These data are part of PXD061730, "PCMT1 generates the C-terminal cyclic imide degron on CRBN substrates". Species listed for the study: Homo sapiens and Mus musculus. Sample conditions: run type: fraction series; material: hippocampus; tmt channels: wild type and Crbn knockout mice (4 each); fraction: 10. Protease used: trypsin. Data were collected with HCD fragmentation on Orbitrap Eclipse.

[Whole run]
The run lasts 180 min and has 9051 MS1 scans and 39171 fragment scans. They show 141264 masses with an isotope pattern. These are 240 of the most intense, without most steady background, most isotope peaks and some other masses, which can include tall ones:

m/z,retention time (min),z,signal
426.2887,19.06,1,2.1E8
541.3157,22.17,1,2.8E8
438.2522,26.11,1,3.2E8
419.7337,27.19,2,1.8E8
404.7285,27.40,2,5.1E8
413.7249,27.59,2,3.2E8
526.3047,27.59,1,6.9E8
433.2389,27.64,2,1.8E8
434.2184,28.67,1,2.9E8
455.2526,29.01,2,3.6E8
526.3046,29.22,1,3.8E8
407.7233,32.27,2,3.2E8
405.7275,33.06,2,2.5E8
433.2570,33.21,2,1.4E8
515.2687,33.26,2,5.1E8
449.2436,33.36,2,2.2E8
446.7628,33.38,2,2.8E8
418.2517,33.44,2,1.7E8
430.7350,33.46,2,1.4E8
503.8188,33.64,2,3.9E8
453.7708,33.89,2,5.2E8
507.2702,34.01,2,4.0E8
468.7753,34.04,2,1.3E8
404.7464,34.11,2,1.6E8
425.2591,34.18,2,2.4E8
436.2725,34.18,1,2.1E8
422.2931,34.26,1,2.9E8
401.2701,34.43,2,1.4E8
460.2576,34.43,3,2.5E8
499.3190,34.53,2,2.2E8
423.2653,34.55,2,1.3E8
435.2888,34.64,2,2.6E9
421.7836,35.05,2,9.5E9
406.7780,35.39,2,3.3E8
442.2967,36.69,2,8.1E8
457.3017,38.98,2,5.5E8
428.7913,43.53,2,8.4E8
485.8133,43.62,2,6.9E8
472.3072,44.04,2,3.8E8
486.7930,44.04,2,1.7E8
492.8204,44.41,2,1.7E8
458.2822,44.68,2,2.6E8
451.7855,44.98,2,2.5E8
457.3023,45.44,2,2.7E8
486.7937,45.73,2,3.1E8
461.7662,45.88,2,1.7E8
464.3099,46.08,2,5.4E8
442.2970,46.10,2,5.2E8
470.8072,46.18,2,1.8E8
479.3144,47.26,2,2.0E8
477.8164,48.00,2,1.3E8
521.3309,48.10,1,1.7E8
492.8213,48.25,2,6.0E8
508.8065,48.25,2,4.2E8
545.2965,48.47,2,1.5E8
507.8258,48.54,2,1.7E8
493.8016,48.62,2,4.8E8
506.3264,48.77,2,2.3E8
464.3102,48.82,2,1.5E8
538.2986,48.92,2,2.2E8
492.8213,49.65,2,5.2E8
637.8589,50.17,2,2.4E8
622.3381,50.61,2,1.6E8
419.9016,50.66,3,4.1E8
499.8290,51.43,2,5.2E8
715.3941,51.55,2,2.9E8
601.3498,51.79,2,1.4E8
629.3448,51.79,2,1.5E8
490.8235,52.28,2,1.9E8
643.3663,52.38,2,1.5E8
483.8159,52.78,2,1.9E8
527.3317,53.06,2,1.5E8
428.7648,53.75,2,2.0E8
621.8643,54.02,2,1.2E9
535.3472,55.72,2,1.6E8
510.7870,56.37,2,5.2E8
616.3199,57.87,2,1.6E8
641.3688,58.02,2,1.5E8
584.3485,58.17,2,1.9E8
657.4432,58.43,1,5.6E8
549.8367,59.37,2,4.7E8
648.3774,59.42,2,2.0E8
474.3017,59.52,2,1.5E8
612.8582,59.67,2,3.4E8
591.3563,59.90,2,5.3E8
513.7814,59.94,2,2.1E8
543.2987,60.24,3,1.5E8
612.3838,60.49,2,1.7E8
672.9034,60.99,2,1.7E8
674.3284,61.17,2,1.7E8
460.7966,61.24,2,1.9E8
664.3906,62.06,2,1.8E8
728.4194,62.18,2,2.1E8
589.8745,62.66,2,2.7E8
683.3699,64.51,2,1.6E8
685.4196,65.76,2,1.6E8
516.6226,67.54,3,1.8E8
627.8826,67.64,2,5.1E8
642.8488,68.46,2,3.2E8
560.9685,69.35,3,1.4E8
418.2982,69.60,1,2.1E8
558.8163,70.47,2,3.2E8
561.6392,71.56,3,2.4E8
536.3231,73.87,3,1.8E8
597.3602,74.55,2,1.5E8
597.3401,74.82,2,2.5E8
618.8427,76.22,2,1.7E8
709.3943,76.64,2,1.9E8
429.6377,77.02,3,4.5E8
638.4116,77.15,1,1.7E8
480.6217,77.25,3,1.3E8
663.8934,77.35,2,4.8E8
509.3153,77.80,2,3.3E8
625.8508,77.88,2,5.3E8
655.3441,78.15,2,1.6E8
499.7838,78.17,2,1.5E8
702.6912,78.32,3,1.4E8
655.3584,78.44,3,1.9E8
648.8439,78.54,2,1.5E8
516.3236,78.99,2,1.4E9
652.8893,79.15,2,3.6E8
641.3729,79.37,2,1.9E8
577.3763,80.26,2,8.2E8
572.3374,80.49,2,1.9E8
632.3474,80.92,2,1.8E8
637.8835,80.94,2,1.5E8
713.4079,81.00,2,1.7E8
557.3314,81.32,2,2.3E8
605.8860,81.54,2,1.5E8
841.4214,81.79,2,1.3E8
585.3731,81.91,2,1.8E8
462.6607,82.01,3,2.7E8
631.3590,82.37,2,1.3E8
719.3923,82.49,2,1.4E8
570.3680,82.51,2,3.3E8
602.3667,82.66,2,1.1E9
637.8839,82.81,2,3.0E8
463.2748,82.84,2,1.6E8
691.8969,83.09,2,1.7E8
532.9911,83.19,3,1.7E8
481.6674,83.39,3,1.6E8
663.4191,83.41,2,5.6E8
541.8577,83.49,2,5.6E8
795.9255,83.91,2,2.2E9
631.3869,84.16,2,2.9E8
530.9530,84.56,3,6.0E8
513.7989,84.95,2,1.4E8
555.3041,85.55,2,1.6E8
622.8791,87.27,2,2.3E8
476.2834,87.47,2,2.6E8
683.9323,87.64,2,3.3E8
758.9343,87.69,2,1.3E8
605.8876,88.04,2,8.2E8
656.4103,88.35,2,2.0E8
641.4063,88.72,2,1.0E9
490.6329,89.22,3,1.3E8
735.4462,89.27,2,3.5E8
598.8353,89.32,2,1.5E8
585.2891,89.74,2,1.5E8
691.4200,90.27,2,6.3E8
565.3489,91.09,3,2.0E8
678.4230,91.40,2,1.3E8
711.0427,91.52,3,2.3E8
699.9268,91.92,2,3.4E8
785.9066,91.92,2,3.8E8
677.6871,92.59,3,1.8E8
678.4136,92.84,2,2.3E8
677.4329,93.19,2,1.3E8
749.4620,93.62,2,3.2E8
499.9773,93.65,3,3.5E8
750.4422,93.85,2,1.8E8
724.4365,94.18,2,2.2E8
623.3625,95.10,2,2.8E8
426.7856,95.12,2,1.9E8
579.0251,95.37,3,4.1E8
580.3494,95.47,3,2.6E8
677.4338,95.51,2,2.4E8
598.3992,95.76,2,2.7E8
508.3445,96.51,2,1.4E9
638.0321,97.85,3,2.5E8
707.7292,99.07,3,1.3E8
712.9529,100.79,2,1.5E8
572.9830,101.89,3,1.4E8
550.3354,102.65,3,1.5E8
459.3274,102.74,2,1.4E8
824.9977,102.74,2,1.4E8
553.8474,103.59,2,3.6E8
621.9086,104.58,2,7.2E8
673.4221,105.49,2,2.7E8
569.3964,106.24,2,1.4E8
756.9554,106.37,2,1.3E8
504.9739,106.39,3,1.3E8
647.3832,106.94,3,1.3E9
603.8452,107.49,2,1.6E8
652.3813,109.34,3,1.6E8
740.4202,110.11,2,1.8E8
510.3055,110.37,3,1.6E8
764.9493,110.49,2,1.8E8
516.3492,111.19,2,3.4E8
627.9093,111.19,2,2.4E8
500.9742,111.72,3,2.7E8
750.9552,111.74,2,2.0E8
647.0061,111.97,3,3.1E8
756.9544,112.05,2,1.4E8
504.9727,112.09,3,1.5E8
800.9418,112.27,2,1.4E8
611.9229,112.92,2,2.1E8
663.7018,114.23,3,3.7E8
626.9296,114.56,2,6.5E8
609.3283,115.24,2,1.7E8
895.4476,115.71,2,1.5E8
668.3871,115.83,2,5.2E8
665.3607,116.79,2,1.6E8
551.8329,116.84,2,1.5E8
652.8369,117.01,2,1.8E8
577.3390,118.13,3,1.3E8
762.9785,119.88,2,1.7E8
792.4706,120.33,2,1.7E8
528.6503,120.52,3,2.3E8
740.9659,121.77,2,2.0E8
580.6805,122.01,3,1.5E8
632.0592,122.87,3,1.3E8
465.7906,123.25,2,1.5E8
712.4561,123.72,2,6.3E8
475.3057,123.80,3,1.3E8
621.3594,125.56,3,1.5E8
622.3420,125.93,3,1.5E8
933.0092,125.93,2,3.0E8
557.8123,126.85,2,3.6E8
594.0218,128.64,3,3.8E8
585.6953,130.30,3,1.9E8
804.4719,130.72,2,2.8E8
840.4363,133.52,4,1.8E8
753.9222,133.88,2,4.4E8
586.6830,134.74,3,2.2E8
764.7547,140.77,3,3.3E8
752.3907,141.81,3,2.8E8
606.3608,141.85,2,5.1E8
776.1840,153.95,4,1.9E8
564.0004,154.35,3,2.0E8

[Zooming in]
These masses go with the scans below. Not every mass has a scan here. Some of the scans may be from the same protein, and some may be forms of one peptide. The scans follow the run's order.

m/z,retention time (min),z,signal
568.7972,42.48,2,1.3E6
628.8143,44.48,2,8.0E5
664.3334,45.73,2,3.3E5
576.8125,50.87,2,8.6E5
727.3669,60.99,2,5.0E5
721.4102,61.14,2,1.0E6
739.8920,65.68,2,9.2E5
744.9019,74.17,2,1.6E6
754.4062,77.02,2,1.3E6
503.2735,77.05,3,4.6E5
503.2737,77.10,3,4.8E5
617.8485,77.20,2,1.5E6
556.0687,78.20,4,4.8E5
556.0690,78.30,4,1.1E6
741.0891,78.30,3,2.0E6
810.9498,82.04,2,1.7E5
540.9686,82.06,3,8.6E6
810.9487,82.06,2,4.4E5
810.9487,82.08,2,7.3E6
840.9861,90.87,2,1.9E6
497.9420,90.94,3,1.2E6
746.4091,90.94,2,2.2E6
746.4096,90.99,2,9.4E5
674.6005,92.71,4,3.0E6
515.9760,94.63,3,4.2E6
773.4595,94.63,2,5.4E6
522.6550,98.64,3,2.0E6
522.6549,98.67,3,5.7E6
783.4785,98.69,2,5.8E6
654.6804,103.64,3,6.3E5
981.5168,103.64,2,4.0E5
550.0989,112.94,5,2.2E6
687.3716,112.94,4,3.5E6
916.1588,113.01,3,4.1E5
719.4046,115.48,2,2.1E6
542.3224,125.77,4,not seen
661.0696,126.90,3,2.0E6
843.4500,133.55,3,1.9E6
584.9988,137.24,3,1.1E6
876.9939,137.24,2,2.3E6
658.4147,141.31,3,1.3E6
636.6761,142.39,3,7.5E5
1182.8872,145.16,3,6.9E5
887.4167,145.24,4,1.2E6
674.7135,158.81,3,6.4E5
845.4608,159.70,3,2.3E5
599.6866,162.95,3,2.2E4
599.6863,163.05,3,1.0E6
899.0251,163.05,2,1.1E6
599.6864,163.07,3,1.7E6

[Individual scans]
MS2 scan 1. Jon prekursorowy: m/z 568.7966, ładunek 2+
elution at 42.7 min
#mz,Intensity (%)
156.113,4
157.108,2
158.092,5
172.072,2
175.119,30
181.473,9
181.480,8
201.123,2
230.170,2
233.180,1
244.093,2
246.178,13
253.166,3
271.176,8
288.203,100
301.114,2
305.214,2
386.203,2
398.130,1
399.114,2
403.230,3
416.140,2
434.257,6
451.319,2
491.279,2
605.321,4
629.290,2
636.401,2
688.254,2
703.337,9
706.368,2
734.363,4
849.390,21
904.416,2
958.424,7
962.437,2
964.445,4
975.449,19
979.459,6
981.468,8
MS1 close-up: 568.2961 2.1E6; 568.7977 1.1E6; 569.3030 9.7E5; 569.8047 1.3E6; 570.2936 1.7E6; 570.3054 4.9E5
Interpreted peaks: 175.12 [y1 +R], 288.20 [y2 +I], 403.23 [y3 +D], 703.34 [y6 +GNE], 434.26 [b1 +[TMTpro]-E], 491.28 [b2 +G], 605.32 [b3 +N], 734.36 [b4 +E], 849.39 [b5 +D], 157.11 [y1-18], 158.09 [y1-17], 271.18 [y2-17], 386.20 [y3-17], 629.29 [y5-17], 706.37 [a4], 172.07 [int(GN)], 244.09 [int(NE)], 301.11 [int(GNE)], 416.14 [int(GNED)], 305.21 [tag ion]
Best match: [TMTpro]-EGNEDIR (high, 99%)

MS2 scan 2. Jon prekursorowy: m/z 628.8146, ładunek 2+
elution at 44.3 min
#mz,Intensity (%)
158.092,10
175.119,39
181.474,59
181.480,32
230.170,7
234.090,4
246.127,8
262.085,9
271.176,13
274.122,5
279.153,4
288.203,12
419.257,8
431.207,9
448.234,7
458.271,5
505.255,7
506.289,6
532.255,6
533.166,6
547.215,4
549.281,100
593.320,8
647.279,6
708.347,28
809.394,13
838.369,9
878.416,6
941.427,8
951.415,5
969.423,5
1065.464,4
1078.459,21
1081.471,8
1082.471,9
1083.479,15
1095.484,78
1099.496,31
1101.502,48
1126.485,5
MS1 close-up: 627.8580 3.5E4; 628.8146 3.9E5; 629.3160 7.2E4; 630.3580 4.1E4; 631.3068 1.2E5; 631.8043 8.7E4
Interpreted peaks: 175.12 [y1 +R], 288.20 [y2 +L], 448.23 [y3 +C[Carbamidomethyl]], 549.28 [y4 +T], 838.37 [y7 +SSD], 419.26 [b1 +[TMTpro]-N], 506.29 [b2 +S], 593.32 [b3 +S], 708.35 [b4 +D], 809.39 [b5 +T], 969.42 [b6 +C[Carbamidomethyl]], 158.09 [y1-17], 271.18 [y2-17], 431.21 [y3-17], 532.26 [y4-17], 647.28 [y5-17], 951.42 [b6-18], 941.43 [a6], 234.09 [int(TC[Carbamidomethyl]-28)], 246.13 [int(C[Carbamidomethyl]L-28)], 262.09 [int(TC[Carbamidomethyl])], 274.12 [int(C[Carbamidomethyl]L)]
Best match: [TMTpro]-NSSDTC[Carbamidomethyl]LR (high, 99%)

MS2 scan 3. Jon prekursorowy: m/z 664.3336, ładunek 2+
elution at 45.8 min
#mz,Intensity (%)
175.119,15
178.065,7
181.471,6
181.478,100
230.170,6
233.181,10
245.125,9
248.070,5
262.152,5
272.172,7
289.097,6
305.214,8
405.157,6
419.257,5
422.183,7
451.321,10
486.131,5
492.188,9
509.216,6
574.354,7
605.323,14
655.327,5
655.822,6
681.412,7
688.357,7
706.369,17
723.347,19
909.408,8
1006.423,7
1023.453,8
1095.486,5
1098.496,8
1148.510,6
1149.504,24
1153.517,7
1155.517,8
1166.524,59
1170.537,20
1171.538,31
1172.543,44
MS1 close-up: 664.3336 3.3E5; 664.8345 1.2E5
Interpreted peaks: 175.12 [y1 +R], 262.15 [y2 +S], 422.18 [y3 +C[Carbamidomethyl]], 509.22 [y4 +S], 723.35 [y6 +TI], 909.41 [y8 +GE], 419.26 [b1 +[TMTpro]-N], 605.32 [b3 +GE], 706.37 [b4 +T], 245.13 [y2-17], 405.16 [y3-17], 492.19 [y4-17], 688.36 [b4-18], 655.33 [prec-18^2+], 655.82 [prec-17^2+], 305.21 [tag ion]
Best match: [TMTpro]-NGETISC[Carbamidomethyl]SR (high, 99%)

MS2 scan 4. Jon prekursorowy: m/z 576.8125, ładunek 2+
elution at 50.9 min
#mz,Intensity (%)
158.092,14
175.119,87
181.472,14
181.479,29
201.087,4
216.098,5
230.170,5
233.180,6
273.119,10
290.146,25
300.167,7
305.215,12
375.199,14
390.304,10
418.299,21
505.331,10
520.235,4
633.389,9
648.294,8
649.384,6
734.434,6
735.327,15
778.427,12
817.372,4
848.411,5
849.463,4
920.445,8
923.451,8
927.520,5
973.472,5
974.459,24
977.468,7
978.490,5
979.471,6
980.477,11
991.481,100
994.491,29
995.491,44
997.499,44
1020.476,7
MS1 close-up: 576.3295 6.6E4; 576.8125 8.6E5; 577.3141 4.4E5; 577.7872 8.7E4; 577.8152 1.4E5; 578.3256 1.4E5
Interpreted peaks: 175.12 [y1 +R], 290.15 [y2 +D], 520.24 [y4 +TE], 648.29 [y5 +Q], 735.33 [y6 +S], 418.30 [b1 +[TMTpro]-L], 505.33 [b2 +S], 633.39 [b3 +Q], 734.43 [b4 +T], 158.09 [y1-17], 273.12 [y2-17], 390.30 [a1], 305.22 [tag ion]
Best match: [TMTpro]-LSQTEDR (high, 99%)

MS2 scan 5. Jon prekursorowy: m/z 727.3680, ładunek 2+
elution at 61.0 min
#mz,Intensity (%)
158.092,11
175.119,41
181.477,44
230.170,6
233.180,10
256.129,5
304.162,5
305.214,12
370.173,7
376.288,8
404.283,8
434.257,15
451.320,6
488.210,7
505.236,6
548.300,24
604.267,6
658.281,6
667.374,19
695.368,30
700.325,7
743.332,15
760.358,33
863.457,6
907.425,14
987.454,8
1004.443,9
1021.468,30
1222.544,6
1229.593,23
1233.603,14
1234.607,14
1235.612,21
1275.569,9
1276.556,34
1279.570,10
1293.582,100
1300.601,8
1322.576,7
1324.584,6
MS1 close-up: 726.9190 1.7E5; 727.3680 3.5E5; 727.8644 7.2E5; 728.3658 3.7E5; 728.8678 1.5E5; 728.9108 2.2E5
Interpreted peaks: 175.12 [y1 +R], 304.16 [y2 +E], 604.27 [y5 +ENG], 404.28 [b1 +[TMTpro]-V], 158.09 [y1-17], 376.29 [a1], 305.21 [tag ion]
Best match: [TMTpro]-VAM[Oxidation]VEENGER (fairly high, 90%)
Likely also present: [TMTpro]-ENFPASNSER, charge 2, m/z 727.86; its peaks: 505.24 [y4], 548.30 [b2], 695.37 [b3], 760.36 [y7], 863.46 [b5], 907.43 [y8], 1021.47 [y9]

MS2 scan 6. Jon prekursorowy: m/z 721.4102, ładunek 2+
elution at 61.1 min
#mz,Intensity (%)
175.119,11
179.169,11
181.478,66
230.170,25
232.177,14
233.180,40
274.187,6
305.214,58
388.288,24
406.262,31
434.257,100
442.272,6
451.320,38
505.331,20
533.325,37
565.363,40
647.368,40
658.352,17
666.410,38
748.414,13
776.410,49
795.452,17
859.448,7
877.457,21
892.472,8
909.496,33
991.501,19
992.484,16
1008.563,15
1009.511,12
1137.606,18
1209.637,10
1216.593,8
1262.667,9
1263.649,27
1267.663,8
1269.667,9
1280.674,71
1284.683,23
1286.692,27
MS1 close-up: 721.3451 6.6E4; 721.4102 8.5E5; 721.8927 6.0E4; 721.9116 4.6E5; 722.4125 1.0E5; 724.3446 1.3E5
Interpreted peaks: 451.32 [y1 +K[TMTpro]], 565.36 [y2 +N], 666.41 [y3 +T], 795.45 [y4 +E], 909.50 [y5 +N], 1008.56 [y6 +V], 434.26 [b1 +[TMTpro]-E], 533.33 [b2 +V], 647.37 [b3 +N], 776.41 [b4 +E], 877.46 [b5 +T], 991.50 [b6 +N], 892.47 [y5-17], 859.45 [b5-18], 406.26 [a1], 505.33 [a2], 748.41 [a4], 305.21 [tag ion]
Best match: [TMTpro]-EVNETNK[TMTpro] (high, 99%)

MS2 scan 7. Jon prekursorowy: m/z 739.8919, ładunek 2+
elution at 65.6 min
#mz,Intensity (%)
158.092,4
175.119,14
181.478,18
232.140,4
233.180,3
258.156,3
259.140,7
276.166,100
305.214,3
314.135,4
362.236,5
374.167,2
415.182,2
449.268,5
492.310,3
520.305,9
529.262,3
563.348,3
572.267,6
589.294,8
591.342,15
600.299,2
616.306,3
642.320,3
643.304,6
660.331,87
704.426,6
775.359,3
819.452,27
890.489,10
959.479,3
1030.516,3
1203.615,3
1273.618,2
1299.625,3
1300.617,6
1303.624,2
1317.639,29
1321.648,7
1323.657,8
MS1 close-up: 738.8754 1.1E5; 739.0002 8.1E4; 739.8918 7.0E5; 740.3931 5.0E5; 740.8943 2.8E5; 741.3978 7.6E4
Interpreted peaks: 175.12 [y1 +R], 276.17 [y2 +T], 589.29 [y5 +PTD], 660.33 [y6 +A], 775.36 [y7 +D], 959.48 [y9 +AL], 1030.52 [y10 +A], 362.24 [b1 +[TMTpro]-G], 449.27 [b2 +S], 520.31 [b3 +A], 591.34 [b4 +A], 704.43 [b5 +L], 819.45 [b6 +D], 890.49 [b7 +A], 1203.62 [b10 +PTD], 158.09 [y1-17], 258.16 [y2-18], 259.14 [y2-17], 374.17 [y3-17], 572.27 [y5-17], 642.32 [y6-18], 643.30 [y6-17], 492.31 [a3], 563.35 [a4], 314.14 [int(PTD)], 415.18 [int(PTDT)], 305.21 [tag ion]
Best match: [TMTpro]-GSAALDAPTDTR (high, 99%)

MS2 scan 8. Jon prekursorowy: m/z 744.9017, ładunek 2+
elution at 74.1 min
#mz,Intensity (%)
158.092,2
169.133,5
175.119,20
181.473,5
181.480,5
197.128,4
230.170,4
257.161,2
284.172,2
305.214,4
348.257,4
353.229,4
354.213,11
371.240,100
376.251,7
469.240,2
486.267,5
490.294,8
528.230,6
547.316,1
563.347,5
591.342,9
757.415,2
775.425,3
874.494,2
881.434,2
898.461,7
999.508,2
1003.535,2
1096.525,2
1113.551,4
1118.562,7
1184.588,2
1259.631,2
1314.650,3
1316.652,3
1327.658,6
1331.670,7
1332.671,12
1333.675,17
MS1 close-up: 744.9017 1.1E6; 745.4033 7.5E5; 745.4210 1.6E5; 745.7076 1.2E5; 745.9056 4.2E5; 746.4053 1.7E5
Interpreted peaks: 175.12 [y1 +R], 371.24 [y3 +PV], 486.27 [y4 +D], 898.46 [y8], 999.51 [y9 +T], 1113.55 [y10 +N], 376.25 [b1 +[TMTpro]-A], 490.29 [b2 +N], 591.34 [b3 +T], 775.43 [b5 +PS], 874.49 [b6 +V], 1003.54 [b7 +E], 1118.56 [b8 +D], 158.09 [y1-17], 257.16 [y2-17], 353.23 [y3-18], 354.21 [y3-17], 469.24 [y4-17], 881.43 [y8-17], 1096.53 [y10-17], 757.42 [b5-18], 348.26 [a1], 563.35 [a3], 169.13 [int(PV-28)], 197.13 [int(PV)], 528.23 [int(PSVED)], 305.21 [tag ion]
Best match: [TMTpro]-ANTPSVEDPVR (high, 99%)

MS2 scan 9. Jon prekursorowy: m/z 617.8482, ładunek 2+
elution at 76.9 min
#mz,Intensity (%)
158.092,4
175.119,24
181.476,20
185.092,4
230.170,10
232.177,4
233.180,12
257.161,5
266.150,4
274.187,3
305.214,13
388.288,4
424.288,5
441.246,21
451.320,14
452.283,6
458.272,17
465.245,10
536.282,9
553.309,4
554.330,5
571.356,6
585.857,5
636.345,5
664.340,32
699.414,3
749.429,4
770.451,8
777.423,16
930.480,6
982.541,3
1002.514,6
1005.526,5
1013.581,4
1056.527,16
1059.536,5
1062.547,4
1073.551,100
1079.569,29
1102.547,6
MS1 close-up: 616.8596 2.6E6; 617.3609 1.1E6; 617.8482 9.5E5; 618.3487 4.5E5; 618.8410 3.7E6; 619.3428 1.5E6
Interpreted peaks: 175.12 [y1 +R], 274.19 [y2 +V], 458.27 [y4 +PS], 571.36 [y5 +L], 699.41 [y6 +Q], 770.45 [y7 +A], 465.25 [b1 +[TMTpro]-C[Carbamidomethyl]], 536.28 [b2 +A], 664.34 [b3 +Q], 777.42 [b4 +L], 158.09 [y1-17], 257.16 [y2-17], 441.25 [y4-17], 554.33 [y5-17], 636.35 [a3], 749.43 [a4], 305.21 [tag ion]
Best match: [TMTpro]-C[Carbamidomethyl]AQLPSVR (high, 99%)

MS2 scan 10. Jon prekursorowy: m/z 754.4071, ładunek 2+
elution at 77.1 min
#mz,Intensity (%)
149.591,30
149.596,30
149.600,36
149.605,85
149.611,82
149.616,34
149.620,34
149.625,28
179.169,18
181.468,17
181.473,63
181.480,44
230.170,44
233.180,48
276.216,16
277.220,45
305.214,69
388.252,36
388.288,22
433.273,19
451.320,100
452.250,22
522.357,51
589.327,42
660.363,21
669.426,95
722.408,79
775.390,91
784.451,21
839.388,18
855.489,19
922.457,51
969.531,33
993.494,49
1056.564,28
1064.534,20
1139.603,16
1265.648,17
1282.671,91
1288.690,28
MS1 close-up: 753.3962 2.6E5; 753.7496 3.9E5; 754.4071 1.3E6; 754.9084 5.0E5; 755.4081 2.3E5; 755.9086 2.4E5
Interpreted peaks: 451.32 [y1 +K[TMTpro]], 522.36 [y2 +A], 669.43 [y3 +F], 784.45 [y4 +D], 855.49 [y5 +A], 969.53 [y6 +N], 1056.56 [y7 +S], 452.25 [b1 +[TMTpro]-M[Oxidation]], 839.39 [b5], 589.33 [b3-64], 660.36 [b4-64], 775.39 [b5-64], 922.46 [b6-64], 993.49 [b7-64], 722.41 [prec-64^2+], 305.21 [tag ion]
Best match: [TMTpro]-M[Oxidation]SNADFAK[TMTpro] (high, 99%)

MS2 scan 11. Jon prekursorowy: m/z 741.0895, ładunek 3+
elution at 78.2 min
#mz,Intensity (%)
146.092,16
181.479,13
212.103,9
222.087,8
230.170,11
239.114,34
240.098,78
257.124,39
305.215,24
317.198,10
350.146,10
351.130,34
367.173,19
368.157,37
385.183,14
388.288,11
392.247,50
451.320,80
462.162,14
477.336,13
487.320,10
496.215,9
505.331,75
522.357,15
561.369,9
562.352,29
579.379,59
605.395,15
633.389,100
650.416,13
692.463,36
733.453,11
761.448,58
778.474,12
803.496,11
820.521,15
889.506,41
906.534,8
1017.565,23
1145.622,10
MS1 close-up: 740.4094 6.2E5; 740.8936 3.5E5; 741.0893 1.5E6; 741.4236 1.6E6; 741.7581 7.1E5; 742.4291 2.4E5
Interpreted peaks: 451.32 [y1 +K[TMTpro]], 579.38 [y2 +Q], 692.46 [y3 +L], 820.52 [y4 +Q], 392.25 [b1 +[TMTpro]-S], 505.33 [b2 +L], 633.39 [b3 +Q], 761.45 [b4 +Q], 889.51 [b5 +Q], 1017.57 [b6 +Q], 1145.62 [b7 +Q], 561.37 [y2-18], 562.35 [y2-17], 803.50 [y4-17], 487.32 [b2-18], 477.34 [a2], 605.40 [a3], 733.45 [a4], 257.12 [int(QQ)], 385.18 [int(QQQ)], 305.22 [tag ion]
Best match: [TMTpro]-SLQQQQQQQQLQK[TMTpro] (high, 99%)

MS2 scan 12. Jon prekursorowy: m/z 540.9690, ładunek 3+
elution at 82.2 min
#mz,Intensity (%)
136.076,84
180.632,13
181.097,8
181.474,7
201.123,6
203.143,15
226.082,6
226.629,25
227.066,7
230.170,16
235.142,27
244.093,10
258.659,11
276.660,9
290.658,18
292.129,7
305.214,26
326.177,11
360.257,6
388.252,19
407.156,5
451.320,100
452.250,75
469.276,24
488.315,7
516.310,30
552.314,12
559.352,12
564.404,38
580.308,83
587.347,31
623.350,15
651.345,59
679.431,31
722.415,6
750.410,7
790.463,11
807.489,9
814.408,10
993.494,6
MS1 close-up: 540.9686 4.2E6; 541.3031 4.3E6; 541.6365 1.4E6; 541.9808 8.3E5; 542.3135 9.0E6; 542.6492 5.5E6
Interpreted peaks: 451.32 [y1 +K[TMTpro]], 564.40 [y2 +I], 679.43 [y3 +D], 807.49 [y4 +Q], 452.25 [b1 +[TMTpro]-M[Oxidation]], 580.31 [b2 +Q], 651.35 [b3 +A], 814.41 [b4 +Y], 790.46 [y4-17], 516.31 [b2-64], 587.35 [b3-64], 750.41 [b4-64], 993.49 [b6-64], 552.31 [a2], 623.35 [a3], 244.09 [int(QD)], 292.13 [int(YQ)], 407.16 [int(YQD)], 136.08 [immonium Y], 305.21 [tag ion]
Best match: [TMTpro]-M[Oxidation]QAYQDIK[TMTpro] (high, 99%)

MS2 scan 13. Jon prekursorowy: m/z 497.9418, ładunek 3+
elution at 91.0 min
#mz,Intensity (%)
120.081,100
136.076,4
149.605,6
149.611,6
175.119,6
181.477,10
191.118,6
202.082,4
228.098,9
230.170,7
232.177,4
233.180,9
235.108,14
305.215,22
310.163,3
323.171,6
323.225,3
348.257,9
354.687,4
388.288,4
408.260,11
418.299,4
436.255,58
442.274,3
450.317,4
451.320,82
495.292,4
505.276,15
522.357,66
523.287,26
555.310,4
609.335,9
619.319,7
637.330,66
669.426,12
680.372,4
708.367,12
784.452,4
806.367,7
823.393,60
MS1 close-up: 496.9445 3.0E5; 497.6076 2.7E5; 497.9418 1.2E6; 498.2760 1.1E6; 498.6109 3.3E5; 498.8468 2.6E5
Compared with scan 10, this peptide measures about 16.00 Da lighter. Shared peaks include scan 10's y1, y2, y3 and y4. Shifted by that mass: scan 10's b1 to 436.26, b5 to 823.39.
Interpreted peaks: 451.32 [y1 +K[TMTpro]], 522.36 [y2 +A], 669.43 [y3 +F], 784.45 [y4 +D], 436.26 [b1 +[TMTpro]-M], 523.29 [b2 +S], 637.33 [b3 +N], 708.37 [b4 +A], 823.39 [b5 +D], 505.28 [b2-18], 619.32 [b3-18], 806.37 [b5-17], 408.26 [a1], 495.29 [a2], 609.34 [a3], 680.37 [a4], 202.08 [int(SN)], 120.08 [immonium F], 305.22 [tag ion]
Best match: [TMTpro]-MSNADFAK[TMTpro] (high, 99%)

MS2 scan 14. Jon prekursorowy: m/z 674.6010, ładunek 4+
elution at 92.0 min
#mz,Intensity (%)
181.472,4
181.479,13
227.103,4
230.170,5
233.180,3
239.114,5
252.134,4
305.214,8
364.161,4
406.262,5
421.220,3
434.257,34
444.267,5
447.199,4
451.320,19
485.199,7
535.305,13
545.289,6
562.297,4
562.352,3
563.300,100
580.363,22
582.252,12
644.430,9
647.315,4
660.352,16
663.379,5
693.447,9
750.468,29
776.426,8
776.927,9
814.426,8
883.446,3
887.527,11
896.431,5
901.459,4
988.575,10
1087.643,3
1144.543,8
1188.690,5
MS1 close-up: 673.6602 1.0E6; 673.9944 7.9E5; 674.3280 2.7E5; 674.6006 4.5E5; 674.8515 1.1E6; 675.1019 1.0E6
Interpreted peaks: 451.32 [y1 +K[TMTpro]], 580.36 [y2 +E], 693.45 [y3 +L], 750.47 [y4 +G], 887.53 [y5 +H], 444.27 [y5^2+], 988.58 [y6 +T], 1087.64 [y7 +V], 1188.69 [y8 +T], 663.38 [y9^2+ +H], 776.43 [y11^2+ +PE], 434.26 [b1 +[TMTpro]-E], 563.30 [b2 +E], 660.35 [b3 +P], 814.43 [b5 +PG], 901.46 [b6 +S], 1144.54 [b8 +QD], 562.35 [y2-18], 545.29 [b2-18], 883.45 [b6-18], 406.26 [a1], 535.31 [a2], 227.10 [int(EP)], 239.11 [int(HT)], 252.13 [int(PPG)], 364.16 [int(PEH)], 485.20 [int(PGSQD)], 582.25 [int(PPGSQD)], 305.21 [tag ion], 776.93 [y11^2+ iso1]
Best match: [TMTpro]-EEPPGSQDPEHTVTHGLEK[TMTpro] (high, 99%)

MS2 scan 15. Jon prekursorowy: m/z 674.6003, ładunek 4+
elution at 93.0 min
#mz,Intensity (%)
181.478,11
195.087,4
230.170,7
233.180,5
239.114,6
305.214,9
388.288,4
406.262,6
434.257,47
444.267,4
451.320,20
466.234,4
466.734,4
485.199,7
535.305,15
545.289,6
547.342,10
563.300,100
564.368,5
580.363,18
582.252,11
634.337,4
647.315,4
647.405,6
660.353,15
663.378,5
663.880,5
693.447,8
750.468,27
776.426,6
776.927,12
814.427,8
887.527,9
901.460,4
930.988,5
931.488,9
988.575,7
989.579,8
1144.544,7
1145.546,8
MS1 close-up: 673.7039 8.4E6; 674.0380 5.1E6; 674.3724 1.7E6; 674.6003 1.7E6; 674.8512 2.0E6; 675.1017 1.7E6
The same precursor as scan 14. The peaks in common include scan 14's y2, y3, y4, y5, y5^2+, y6, y9^2+ and y11^2+.
Interpreted peaks: 451.32 [y1 +K[TMTpro]], 580.36 [y2 +E], 693.45 [y3 +L], 750.47 [y4 +G], 887.53 [y5 +H], 444.27 [y5^2+], 988.58 [y6 +T], 663.38 [y9^2+ +HTV], 776.43 [y11^2+ +PE], 434.26 [b1 +[TMTpro]-E], 563.30 [b2 +E], 660.35 [b3 +P], 814.43 [b5 +PG], 901.46 [b6 +S], 1144.54 [b8 +QD], 545.29 [b2-18], 406.26 [a1], 535.31 [a2], 195.09 [int(HG)], 239.11 [int(HT)], 485.20 [int(PGSQD)], 582.25 [int(PPGSQD)], 305.21 [tag ion], 663.88 [y9^2+ iso1], 989.58 [y6 iso1], 1145.55 [b8 iso1]
Best match: [TMTpro]-EEPPGSQDPEHTVTHGLEK[TMTpro] (high, 99%)

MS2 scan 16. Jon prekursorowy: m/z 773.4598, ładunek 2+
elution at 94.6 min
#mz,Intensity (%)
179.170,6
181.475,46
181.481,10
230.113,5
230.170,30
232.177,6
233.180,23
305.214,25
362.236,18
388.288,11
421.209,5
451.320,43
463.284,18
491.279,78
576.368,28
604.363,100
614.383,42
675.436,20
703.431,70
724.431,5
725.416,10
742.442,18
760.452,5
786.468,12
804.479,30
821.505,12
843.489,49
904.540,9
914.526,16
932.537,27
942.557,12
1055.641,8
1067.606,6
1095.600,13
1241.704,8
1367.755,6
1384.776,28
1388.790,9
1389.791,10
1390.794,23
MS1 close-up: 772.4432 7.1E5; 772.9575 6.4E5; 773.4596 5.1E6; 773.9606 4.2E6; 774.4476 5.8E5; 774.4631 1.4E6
Interpreted peaks: 451.32 [y1 +K[TMTpro]], 614.38 [y2 +Y], 742.44 [y3 +Q], 843.49 [y4 +T], 942.56 [y5 +V], 1055.64 [y6 +L], 362.24 [b1 +[TMTpro]-G], 491.28 [b2 +E], 604.36 [b3 +L], 703.43 [b4 +V], 804.48 [b5 +T], 932.54 [b6 +Q], 1095.60 [b7 +Y], 724.43 [y3-18], 725.42 [y3-17], 786.47 [b5-18], 914.53 [b6-18], 463.28 [a2], 576.37 [a3], 675.44 [a4], 904.54 [a6], 1067.61 [a7], 230.11 [int(TQ)], 305.21 [tag ion]
Best match: [TMTpro]-GELVTQYK[TMTpro] (high, 99%)

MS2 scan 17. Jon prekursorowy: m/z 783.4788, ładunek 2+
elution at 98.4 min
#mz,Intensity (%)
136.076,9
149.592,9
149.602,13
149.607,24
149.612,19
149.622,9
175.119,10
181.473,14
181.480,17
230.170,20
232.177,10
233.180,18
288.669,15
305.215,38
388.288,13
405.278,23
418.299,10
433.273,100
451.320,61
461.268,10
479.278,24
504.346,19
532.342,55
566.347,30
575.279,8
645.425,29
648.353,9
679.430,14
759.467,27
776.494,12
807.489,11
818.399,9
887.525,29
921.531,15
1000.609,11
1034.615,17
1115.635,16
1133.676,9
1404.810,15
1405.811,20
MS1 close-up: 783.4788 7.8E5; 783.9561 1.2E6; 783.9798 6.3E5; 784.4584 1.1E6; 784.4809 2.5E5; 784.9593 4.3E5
Interpreted peaks: 451.32 [y1 +K[TMTpro]], 566.35 [y2 +D], 679.43 [y3 +I], 807.49 [y4 +Q], 921.53 [y5 +N], 461.27 [y5^2+], 1034.62 [y6 +L], 1133.68 [y7 +V], 433.27 [b1 +[TMTpro]-Q], 532.34 [b2 +V], 645.43 [b3 +L], 759.47 [b4 +N], 887.53 [b5 +Q], 1000.61 [b6 +I], 1115.64 [b7 +D], 405.28 [a1], 504.35 [a2], 305.22 [tag ion]
Best match: [TMTpro]-QVLNQIDK[TMTpro] (high, 99%)

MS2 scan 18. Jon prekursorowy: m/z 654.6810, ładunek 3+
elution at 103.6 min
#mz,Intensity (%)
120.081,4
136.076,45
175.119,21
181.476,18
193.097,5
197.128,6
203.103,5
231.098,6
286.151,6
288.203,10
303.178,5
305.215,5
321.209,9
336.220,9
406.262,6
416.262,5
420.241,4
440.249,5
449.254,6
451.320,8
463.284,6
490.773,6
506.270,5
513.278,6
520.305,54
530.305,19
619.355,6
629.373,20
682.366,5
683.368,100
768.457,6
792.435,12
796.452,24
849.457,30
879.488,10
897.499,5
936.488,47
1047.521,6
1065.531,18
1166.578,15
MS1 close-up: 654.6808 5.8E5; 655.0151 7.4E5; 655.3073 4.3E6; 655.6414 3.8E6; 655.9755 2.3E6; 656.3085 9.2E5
Interpreted peaks: 175.12 [y1 +R], 303.18 [y2 +Q], 416.26 [y3 +L], 530.31 [y4 +N], 629.37 [y5 +V], 792.44 [y6 +Y], 849.46 [y7 +G], 936.49 [y8 +S], 1065.53 [y9 +E], 1166.58 [y10 +T], 406.26 [b1 +[TMTpro]-T], 463.28 [b2 +G], 520.31 [b3 +G], 683.37 [b4 +Y], 796.45 [b5 +L], 897.50 [b6 +T], 286.15 [y2-17], 513.28 [y4-17], 1047.52 [y9-18], 879.49 [b6-18], 768.46 [a5], 203.10 [int(TE-28)], 231.10 [int(TE)], 136.08 [immonium Y], 305.22 [tag ion]
Best match: [TMTpro]-TGGYLTESGYVNLQR (high, 99%)

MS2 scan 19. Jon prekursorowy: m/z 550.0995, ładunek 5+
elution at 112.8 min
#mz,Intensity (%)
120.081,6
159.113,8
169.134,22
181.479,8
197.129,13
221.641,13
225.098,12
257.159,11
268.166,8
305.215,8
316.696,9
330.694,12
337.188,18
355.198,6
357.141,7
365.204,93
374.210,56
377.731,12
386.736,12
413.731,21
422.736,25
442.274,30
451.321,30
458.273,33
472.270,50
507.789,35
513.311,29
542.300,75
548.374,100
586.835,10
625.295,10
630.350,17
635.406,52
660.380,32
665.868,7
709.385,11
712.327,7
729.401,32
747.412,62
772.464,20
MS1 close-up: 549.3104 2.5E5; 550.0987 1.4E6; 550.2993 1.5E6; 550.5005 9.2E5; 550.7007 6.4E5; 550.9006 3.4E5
Interpreted peaks: 451.32 [y1 +K[TMTpro]], 548.37 [y2 +P], 635.41 [y3 +S], 772.46 [y4 +H], 386.74 [y4^2+], 586.84 [y8^2+], 630.35 [y9^2+ +S], 665.87 [y10^2+ +A], 709.39 [y11^2+ +S], 442.27 [b1 +[TMTpro]-H], 221.64 [b1^2+], 513.31 [b2 +A], 257.16 [b2^2+], 660.38 [b3 +F], 330.69 [b3^2+], 747.41 [b4 +S], 374.21 [b4^2+], 422.74 [b5^2+ +P], 472.27 [b6^2+ +V], 507.79 [b7^2+ +A], 377.73 [y4-18^2+], 729.40 [b4-18], 365.20 [b4-18^2+], 413.73 [b5-18^2+], 542.30 [b8-18^2+], 169.13 [int(PV-28)], 197.13 [int(PV)], 225.10 [int(HS)], 268.17 [int(PVA)], 355.20 [int(SPVA)], 120.08 [immonium F], 305.22 [tag ion]
Best match: [TMTpro]-HAFSPVASVESASGETLHSPK[TMTpro] (high, 99%)

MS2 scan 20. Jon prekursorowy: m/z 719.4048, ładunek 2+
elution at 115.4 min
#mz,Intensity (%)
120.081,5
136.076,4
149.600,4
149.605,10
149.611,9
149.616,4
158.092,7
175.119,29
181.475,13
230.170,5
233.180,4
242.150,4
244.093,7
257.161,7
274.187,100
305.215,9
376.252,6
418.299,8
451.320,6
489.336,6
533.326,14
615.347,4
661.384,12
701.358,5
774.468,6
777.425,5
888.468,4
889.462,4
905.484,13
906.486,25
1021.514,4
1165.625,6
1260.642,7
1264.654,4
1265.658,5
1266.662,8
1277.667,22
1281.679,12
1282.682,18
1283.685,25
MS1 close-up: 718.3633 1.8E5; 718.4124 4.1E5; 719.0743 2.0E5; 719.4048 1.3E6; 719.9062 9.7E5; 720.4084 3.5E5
Interpreted peaks: 175.12 [y1 +R], 274.19 [y2 +V], 777.43 [y6], 905.48 [y7 +Q], 418.30 [b1 +[TMTpro]-L], 533.33 [b2 +D], 661.38 [b3 +Q], 774.47 [b4 +L], 158.09 [y1-17], 257.16 [y2-17], 242.15 [int(QL)], 244.09 [int(DQ)], 120.08 [immonium F], 305.22 [tag ion]
Best match: [TMTpro]-LDQLQFDVR (high, 99%)

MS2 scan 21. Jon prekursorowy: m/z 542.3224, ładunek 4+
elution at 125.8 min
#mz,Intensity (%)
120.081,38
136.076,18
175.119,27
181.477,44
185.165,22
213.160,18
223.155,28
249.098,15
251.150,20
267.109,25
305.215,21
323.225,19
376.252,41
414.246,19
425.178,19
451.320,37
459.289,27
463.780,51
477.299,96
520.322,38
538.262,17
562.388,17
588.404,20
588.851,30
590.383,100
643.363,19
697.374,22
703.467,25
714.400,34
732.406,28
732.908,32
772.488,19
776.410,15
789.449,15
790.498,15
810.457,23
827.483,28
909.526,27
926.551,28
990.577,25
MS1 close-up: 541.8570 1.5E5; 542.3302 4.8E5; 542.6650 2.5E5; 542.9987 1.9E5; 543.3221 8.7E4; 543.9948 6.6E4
Interpreted peaks: 175.12 [y1 +R], 643.36 [y6], 714.40 [y7 +A], 827.48 [y8 +I], 414.25 [y8^2+], 926.55 [y9 +V], 463.78 [y9^2+], 520.32 [y10^2+ +I], 588.85 [y11^2+ +H], 732.41 [y14^2+ +SAE], 376.25 [b1 +[TMTpro]-A], 477.30 [b2 +T], 590.38 [b3 +L], 703.47 [b4 +L], 790.50 [b5 +S], 990.58 [b7 +AE], 697.37 [y7-17], 810.46 [y8-17], 909.53 [y9-17], 459.29 [b2-18], 772.49 [b5-18], 562.39 [a3], 185.17 [int(IV-28)], 213.16 [int(IV)], 223.16 [int(HI-28)], 249.10 [int(EH-18)], 251.15 [int(HI)], 267.11 [int(EH)], 425.18 [int(SAEH)], 305.22 [tag ion], 732.91 [y14^2+ iso1]
Best match: [TMTpro]-ATLLSAEHIVIATGGRPR (high, 99%)

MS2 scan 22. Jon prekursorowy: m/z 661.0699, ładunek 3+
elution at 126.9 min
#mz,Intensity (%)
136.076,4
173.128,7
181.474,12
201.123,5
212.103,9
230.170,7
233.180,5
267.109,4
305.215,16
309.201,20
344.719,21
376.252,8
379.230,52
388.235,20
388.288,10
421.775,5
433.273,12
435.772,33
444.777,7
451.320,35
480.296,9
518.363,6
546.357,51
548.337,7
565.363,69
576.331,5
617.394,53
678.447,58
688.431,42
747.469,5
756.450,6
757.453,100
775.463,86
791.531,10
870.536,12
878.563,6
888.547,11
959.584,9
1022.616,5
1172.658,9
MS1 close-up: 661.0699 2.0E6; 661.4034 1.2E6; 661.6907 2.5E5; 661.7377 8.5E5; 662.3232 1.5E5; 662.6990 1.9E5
Interpreted peaks: 451.32 [y1 +K[TMTpro]], 565.36 [y2 +N], 678.45 [y3 +I], 791.53 [y4 +I], 878.56 [y5 +S], 1022.62 [y7 +GS], 376.25 [b1 +[TMTpro]-A], 433.27 [b2 +G], 546.36 [b3 +L], 617.39 [b4 +A], 688.43 [b5 +A], 775.46 [b6 +S], 888.55 [b7 +I], 959.58 [b8 +A], 548.34 [y2-17], 757.45 [b6-18], 870.54 [b7-18], 1172.66 [b11-18], 518.36 [a3], 747.47 [a6], 173.13 [int(SI-28)], 201.12 [int(SI)], 305.22 [tag ion]
Best match: [TMTpro]-AGLAASIAGSSIINK[TMTpro] (high, 99%)

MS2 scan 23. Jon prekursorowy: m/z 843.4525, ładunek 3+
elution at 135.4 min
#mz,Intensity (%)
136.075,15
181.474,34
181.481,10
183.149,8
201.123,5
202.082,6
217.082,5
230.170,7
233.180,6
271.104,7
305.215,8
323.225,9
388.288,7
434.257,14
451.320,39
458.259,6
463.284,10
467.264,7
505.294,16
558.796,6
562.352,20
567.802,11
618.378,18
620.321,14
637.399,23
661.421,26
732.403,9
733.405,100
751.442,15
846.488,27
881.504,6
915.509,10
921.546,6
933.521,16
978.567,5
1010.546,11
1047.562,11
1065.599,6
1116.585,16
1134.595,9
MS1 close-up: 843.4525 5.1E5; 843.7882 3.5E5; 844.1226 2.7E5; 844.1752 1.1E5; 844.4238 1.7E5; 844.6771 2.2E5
Interpreted peaks: 451.32 [y1 +K[TMTpro]], 637.40 [y2 +W], 751.44 [y3 +N], 921.55 [y5 +GL], 978.57 [y6 +G], 1065.60 [y7 +S], 434.26 [b1 +[TMTpro]-E], 505.29 [b2 +A], 618.38 [b3 +L], 733.41 [b4 +D], 846.49 [b5 +I], 933.52 [b6 +S], 1047.56 [b7 +N], 1134.60 [b8 +S], 915.51 [b6-18], 1116.59 [b8-18], 201.12 [int(IS)], 202.08 [int(SN)], 217.08 [int(SE)], 305.22 [tag ion]
Best match: [TMTpro]-EALDISNSISESGGLNWK[TMTpro] (high, 99%)

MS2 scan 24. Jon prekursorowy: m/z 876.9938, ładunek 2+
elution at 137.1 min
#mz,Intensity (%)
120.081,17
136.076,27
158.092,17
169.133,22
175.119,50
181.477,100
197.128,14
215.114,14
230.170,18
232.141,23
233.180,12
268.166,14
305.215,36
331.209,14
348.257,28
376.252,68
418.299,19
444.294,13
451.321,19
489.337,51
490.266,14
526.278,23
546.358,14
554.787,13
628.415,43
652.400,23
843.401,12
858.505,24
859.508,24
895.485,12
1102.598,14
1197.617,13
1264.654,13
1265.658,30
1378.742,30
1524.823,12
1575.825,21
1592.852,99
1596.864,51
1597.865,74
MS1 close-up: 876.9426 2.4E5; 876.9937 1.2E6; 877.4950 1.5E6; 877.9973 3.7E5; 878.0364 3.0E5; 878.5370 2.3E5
Interpreted peaks: 175.12 [y1 +R], 232.14 [y2 +G], 331.21 [y3 +V], 444.29 [y4 +L], 628.42 [y6 +AL], 858.51 [y8 +TE], 1264.65 [y11 +YNE], 376.25 [b1 +[TMTpro]-A], 489.34 [b2 +L], 652.40 [b3 +Y], 895.49 [b5 +NE], 158.09 [y1-17], 215.11 [y2-17], 348.26 [a1], 136.08 [immonium Y], 305.22 [tag ion], 859.51 [y8 iso1]
Best match: [TMTpro]-ALYNETEALLVGR (high, 99%)

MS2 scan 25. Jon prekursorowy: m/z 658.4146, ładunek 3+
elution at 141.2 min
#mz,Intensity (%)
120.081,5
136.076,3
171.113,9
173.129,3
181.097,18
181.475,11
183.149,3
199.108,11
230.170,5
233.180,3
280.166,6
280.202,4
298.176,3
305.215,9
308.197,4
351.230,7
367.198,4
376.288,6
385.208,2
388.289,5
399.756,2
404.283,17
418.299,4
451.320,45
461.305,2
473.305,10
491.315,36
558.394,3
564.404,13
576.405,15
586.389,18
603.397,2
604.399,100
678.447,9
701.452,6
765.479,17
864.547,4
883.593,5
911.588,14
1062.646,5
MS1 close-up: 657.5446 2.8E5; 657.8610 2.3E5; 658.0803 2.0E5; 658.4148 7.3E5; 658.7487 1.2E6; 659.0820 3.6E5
Interpreted peaks: 451.32 [y1 +K[TMTpro]], 564.40 [y2 +I], 678.45 [y3 +N], 765.48 [y4 +S], 864.55 [y5 +V], 1062.65 [y7 +PT], 404.28 [b1 +[TMTpro]-V], 491.32 [b2 +S], 604.40 [b3 +L], 701.45 [b4 +P], 911.59 [b6 +PI], 473.31 [b2-18], 586.39 [b3-18], 376.29 [a1], 576.41 [a3], 883.59 [a6], 171.11 [int(PT-28)], 181.10 [int(PT-18)], 199.11 [int(PT)], 280.17 [int(SLP-18)], 298.18 [int(SLP)], 308.20 [int(LPP)], 385.21 [int(PTVS)], 305.22 [tag ion]
Best match: [TMTpro]-VSLPPIPTVSNIK[TMTpro] (high, 99%)

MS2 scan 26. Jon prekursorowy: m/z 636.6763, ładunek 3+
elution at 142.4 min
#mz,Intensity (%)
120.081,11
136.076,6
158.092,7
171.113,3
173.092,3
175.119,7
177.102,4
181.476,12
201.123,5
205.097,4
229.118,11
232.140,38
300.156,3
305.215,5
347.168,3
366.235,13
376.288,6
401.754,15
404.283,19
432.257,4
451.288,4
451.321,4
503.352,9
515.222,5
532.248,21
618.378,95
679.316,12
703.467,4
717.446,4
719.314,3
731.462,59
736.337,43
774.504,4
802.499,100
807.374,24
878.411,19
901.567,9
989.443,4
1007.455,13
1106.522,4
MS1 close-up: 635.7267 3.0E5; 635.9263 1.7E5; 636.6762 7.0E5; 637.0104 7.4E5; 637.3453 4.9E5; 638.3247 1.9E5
Interpreted peaks: 175.12 [y1 +R], 232.14 [y2 +G], 347.17 [y3 +D], 532.25 [y5 +GQ], 679.32 [y6 +F], 736.34 [y7 +G], 807.37 [y8 +A], 878.41 [y9 +A], 1007.46 [y10 +E], 1106.52 [y11 +V], 404.28 [b1 +[TMTpro]-V], 503.35 [b2 +V], 618.38 [b3 +D], 731.46 [b4 +L], 802.50 [b5 +A], 901.57 [b6 +V], 158.09 [y1-17], 515.22 [y5-17], 719.31 [y7-17], 989.44 [y10-18], 376.29 [a1], 703.47 [a4], 774.50 [a5], 171.11 [int(AV)], 177.10 [int(GF-28)], 201.12 [int(DL-28)], 205.10 [int(GF)], 229.12 [int(DL)], 300.16 [int(DLA)], 120.08 [immonium F], 305.22 [tag ion]
Best match: [TMTpro]-VVDLAVEAAGFGQDGR (high, 99%)

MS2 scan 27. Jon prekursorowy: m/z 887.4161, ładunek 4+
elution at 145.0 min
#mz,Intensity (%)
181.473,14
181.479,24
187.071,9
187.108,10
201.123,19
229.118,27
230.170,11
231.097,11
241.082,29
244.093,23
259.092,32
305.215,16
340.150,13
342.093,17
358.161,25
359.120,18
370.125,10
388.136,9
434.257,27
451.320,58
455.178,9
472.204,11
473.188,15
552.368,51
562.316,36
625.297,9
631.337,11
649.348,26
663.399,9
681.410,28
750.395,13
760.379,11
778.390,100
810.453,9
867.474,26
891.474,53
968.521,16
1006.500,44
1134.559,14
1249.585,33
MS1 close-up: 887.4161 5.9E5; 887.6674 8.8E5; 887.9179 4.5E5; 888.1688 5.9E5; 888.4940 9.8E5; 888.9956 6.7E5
Interpreted peaks: 451.32 [y1 +K[TMTpro]], 552.37 [y2 +T], 681.41 [y3 +E], 810.45 [y4 +E], 867.47 [y5 +G], 968.52 [y6 +T], 434.26 [b1 +[TMTpro]-E], 562.32 [b2 +Q], 649.35 [b3 +S], 778.39 [b4 +E], 891.47 [b5 +L], 1006.50 [b6 +D], 1134.56 [b7 +Q], 1249.59 [b8 +D], 663.40 [y3-18], 631.34 [b3-18], 760.38 [b4-18], 750.40 [a4], 187.07 [int(GE)], 201.12 [int(LD-28)], 229.12 [int(LD)], 231.10 [int(ET)], 241.08 [int(EE-18)], 244.09 [int(DQ)], 259.09 [int(EE)], 340.15 [int(ELD-18)], 358.16 [int(ELD)], 359.12 [int(DQD)], 370.13 [int(EEE-18)], 388.14 [int(EEE)], 472.20 [int(LDQD)], 473.19 [int(DLED)], 305.22 [tag ion]
Best match: [TMTpro]-EQSELDQDLEDVEEVEEEETGEETK[TMTpro] (high, 99%)

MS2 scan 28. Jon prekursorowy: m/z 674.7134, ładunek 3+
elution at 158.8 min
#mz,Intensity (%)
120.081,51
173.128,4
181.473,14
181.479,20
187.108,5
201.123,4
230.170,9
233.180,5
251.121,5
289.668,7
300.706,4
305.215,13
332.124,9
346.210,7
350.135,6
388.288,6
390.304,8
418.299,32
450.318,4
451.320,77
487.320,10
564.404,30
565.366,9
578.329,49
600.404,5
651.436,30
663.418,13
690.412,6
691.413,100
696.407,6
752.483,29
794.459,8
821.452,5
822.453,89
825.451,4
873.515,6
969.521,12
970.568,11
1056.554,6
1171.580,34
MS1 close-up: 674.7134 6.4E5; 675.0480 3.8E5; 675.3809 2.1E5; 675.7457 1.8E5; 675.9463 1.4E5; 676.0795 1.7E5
Interpreted peaks: 451.32 [y1 +K[TMTpro]], 564.40 [y2 +L], 651.44 [y3 +S], 752.48 [y4 +T], 418.30 [b1 +[TMTpro]-I], 578.33 [b2 +C[Carbamidomethyl]], 691.41 [b3 +L], 822.45 [b4 +M], 969.52 [b5 +F], 1056.55 [b6 +S], 1171.58 [b7 +D], 390.30 [a1], 663.42 [a3], 794.46 [a4], 173.13 [int(VT-28)], 201.12 [int(VT)], 332.12 [int(FSD-18)], 350.14 [int(FSD)], 120.08 [immonium F], 305.22 [tag ion]
Best match: [TMTpro]-IC[Carbamidomethyl]LMFSDVTSLK[TMTpro] (high, 99%)

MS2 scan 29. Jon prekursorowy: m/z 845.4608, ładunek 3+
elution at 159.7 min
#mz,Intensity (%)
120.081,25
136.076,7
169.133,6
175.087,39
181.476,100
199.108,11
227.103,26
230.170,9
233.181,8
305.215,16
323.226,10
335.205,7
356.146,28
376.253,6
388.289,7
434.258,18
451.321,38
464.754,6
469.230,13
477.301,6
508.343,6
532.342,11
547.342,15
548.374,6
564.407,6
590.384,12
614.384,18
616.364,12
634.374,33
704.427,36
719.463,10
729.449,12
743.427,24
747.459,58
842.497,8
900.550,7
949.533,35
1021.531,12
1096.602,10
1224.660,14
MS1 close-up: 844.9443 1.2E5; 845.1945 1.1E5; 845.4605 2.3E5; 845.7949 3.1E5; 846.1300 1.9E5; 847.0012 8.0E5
Interpreted peaks: 451.32 [y1 +K[TMTpro]], 614.38 [y2 +Y], 743.43 [y3 +E], 842.50 [y4 +V], 434.26 [b1 +[TMTpro]-E], 547.34 [b2 +I], 634.37 [b3 +S], 747.46 [b4 +L], 949.53 [b5 +W[Oxidation]], 1096.60 [b6 +F], 1224.66 [b7 +Q], 616.36 [b3-18], 729.45 [b4-18], 719.46 [a4], 199.11 [int(PE-28)], 227.10 [int(PE)], 356.15 [int(PEE)], 469.23 [int(PEEL)], 120.08 [immonium F], 136.08 [immonium Y], 305.22 [tag ion]
Best match: [TMTpro]-EISLW[Oxidation]FQPEELVEYK[TMTpro] (fairly high, 90%)

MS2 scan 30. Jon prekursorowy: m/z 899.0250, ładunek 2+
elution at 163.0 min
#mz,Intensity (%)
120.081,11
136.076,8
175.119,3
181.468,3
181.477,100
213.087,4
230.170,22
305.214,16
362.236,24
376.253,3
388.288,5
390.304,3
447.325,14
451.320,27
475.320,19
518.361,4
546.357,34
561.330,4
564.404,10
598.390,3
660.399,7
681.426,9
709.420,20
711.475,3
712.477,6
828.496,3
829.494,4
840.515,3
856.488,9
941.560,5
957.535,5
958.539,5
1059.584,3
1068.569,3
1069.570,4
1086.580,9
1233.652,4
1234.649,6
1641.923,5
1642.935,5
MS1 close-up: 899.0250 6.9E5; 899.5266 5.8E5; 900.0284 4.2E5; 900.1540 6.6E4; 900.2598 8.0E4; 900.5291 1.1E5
Interpreted peaks: 451.32 [y1 +K[TMTpro]], 564.40 [y2 +L], 711.48 [y3 +F], 840.52 [y4 +E], 941.56 [y5 +T], 362.24 [b1 +[TMTpro]-G], 475.32 [b2 +L], 546.36 [b3 +A], 709.42 [b4 +Y], 856.49 [b5 +F], 957.54 [b6 +T], 1086.58 [b7 +E], 1233.65 [b8 +F], 1068.57 [b7-18], 447.33 [a2], 518.36 [a3], 681.43 [a4], 828.50 [a5], 120.08 [immonium F], 136.08 [immonium Y], 305.21 [tag ion], 958.54 [b6 iso1]
Best match: [TMTpro]-GLAYFTEFLK[TMTpro] (high, 99%)

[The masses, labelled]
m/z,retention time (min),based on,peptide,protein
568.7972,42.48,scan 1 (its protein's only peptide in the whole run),[TMTpro]-EGNEDIR,Stx18 (rests on one peptide)
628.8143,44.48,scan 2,[TMTpro]-NSSDTC[Carbamidomethyl]LR,TBC1D22B
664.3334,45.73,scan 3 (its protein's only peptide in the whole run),[TMTpro]-NGETISC[Carbamidomethyl]SR,Dzank1 (rests on one peptide)
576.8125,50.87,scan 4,[TMTpro]-LSQTEDR,Dlg1
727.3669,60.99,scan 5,[TMTpro]-VAM[Oxidation]VEENGER,Nudcd3
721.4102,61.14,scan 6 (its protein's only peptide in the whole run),[TMTpro]-EVNETNK[TMTpro],Trim33 (or a close relative) (rests on one peptide)
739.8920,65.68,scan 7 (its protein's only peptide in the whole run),[TMTpro]-GSAALDAPTDTR,Ercc4 (rests on one peptide)
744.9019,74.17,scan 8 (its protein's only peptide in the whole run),[TMTpro]-ANTPSVEDPVR,Plppr4 (rests on one peptide)
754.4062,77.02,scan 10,[TMTpro]-M[Oxidation]SNADFAK[TMTpro],Sart3
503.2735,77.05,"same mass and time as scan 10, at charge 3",[TMTpro]-M[Oxidation]SNADFAK[TMTpro],Sart3
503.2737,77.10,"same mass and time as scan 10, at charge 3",[TMTpro]-M[Oxidation]SNADFAK[TMTpro],Sart3
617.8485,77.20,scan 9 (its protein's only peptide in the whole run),[TMTpro]-C[Carbamidomethyl]AQLPSVR,Dus3l (rests on one peptide)
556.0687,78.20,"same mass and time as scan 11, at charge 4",[TMTpro]-SLQQQQQQQQLQK[TMTpro],Mink1
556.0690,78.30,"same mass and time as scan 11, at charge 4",[TMTpro]-SLQQQQQQQQLQK[TMTpro],Mink1
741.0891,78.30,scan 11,[TMTpro]-SLQQQQQQQQLQK[TMTpro],Mink1
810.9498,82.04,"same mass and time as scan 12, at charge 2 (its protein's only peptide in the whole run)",[TMTpro]-M[Oxidation]QAYQDIK[TMTpro],Gpm6b (rests on one peptide)
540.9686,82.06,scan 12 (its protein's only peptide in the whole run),[TMTpro]-M[Oxidation]QAYQDIK[TMTpro],Gpm6b (rests on one peptide)
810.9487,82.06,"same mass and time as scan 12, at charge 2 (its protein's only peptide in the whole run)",[TMTpro]-M[Oxidation]QAYQDIK[TMTpro],Gpm6b (rests on one peptide)
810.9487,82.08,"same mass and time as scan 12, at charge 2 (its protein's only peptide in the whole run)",[TMTpro]-M[Oxidation]QAYQDIK[TMTpro],Gpm6b (rests on one peptide)
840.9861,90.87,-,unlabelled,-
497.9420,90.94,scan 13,[TMTpro]-MSNADFAK[TMTpro],Sart3
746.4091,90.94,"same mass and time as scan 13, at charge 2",[TMTpro]-MSNADFAK[TMTpro],Sart3
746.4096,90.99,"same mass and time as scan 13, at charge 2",[TMTpro]-MSNADFAK[TMTpro],Sart3
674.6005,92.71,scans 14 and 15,[TMTpro]-EEPPGSQDPEHTVTHGLEK[TMTpro],Nudcd3
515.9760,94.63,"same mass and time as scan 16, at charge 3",[TMTpro]-GELVTQYK[TMTpro],Dgkg
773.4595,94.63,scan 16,[TMTpro]-GELVTQYK[TMTpro],Dgkg
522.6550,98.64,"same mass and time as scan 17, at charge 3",[TMTpro]-QVLNQIDK[TMTpro],Ahsg
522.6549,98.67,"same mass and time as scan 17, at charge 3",[TMTpro]-QVLNQIDK[TMTpro],Ahsg
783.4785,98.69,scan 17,[TMTpro]-QVLNQIDK[TMTpro],Ahsg
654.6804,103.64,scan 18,[TMTpro]-TGGYLTESGYVNLQR,Xrn2
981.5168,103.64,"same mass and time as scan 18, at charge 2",[TMTpro]-TGGYLTESGYVNLQR,Xrn2
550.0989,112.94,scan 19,[TMTpro]-HAFSPVASVESASGETLHSPK[TMTpro],Ahsg
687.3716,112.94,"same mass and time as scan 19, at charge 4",[TMTpro]-HAFSPVASVESASGETLHSPK[TMTpro],Ahsg
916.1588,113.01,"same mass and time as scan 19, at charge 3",[TMTpro]-HAFSPVASVESASGETLHSPK[TMTpro],Ahsg
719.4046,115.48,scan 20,[TMTpro]-LDQLQFDVR,Mink1
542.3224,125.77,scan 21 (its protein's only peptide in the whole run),[TMTpro]-ATLLSAEHIVIATGGRPR,Txnrd2 (rests on one peptide)
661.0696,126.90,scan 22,[TMTpro]-AGLAASIAGSSIINK[TMTpro],Dgkh
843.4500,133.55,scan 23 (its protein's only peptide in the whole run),[TMTpro]-EALDISNSISESGGLNWK[TMTpro],Slc6a17 (rests on one peptide)
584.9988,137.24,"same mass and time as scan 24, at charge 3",[TMTpro]-ALYNETEALLVGR,Dgkh
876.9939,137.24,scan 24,[TMTpro]-ALYNETEALLVGR,Dgkh
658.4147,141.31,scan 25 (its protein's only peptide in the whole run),[TMTpro]-VSLPPIPTVSNIK[TMTpro],Ubap1 (rests on one peptide)
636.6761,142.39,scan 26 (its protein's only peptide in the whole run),[TMTpro]-VVDLAVEAAGFGQDGR,Engase (rests on one peptide)
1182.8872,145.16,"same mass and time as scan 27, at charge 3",[TMTpro]-EQSELDQDLEDVEEVEEEETGEETK[TMTpro],Nap1l1
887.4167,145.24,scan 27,[TMTpro]-EQSELDQDLEDVEEVEEEETGEETK[TMTpro],Nap1l1
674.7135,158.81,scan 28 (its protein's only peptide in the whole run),[TMTpro]-IC[Carbamidomethyl]LMFSDVTSLK[TMTpro],Amer2 (rests on one peptide)
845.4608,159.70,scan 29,[TMTpro]-EISLW[Oxidation]FQPEELVEYK[TMTpro],Nme1
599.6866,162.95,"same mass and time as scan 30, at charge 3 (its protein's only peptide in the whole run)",[TMTpro]-GLAYFTEFLK[TMTpro],Rgs14 (rests on one peptide)
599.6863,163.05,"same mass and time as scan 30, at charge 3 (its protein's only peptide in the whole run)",[TMTpro]-GLAYFTEFLK[TMTpro],Rgs14 (rests on one peptide)
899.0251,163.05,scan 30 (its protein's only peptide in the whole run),[TMTpro]-GLAYFTEFLK[TMTpro],Rgs14 (rests on one peptide)
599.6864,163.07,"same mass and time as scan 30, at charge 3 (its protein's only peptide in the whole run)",[TMTpro]-GLAYFTEFLK[TMTpro],Rgs14 (rests on one peptide)

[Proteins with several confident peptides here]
- Scans 5, 14 and 15: 2 peptides of NudC domain-containing protein 3 (Nudcd3, Q8R1N4). These scans cover residues 132-150 and 228-237 of its 363 residues.
- Scans 11 and 20: 2 peptides of Misshapen-like kinase 1 (Mink1, Q9JM52). These scans cover residues 478-490 and 958-966 of its 1308 residues.
- Scans 17 and 19: 2 peptides of Alpha-2-HS-glycoprotein (Ahsg, P29699). These scans cover residues 58-65 and 302-322 of its 345 residues.
- Scans 22 and 24: 2 peptides of Diacylglycerol kinase eta (Dgkh, D3YXJ0). These scans cover residues 718-732 and 1048-1060 of its 1211 residues.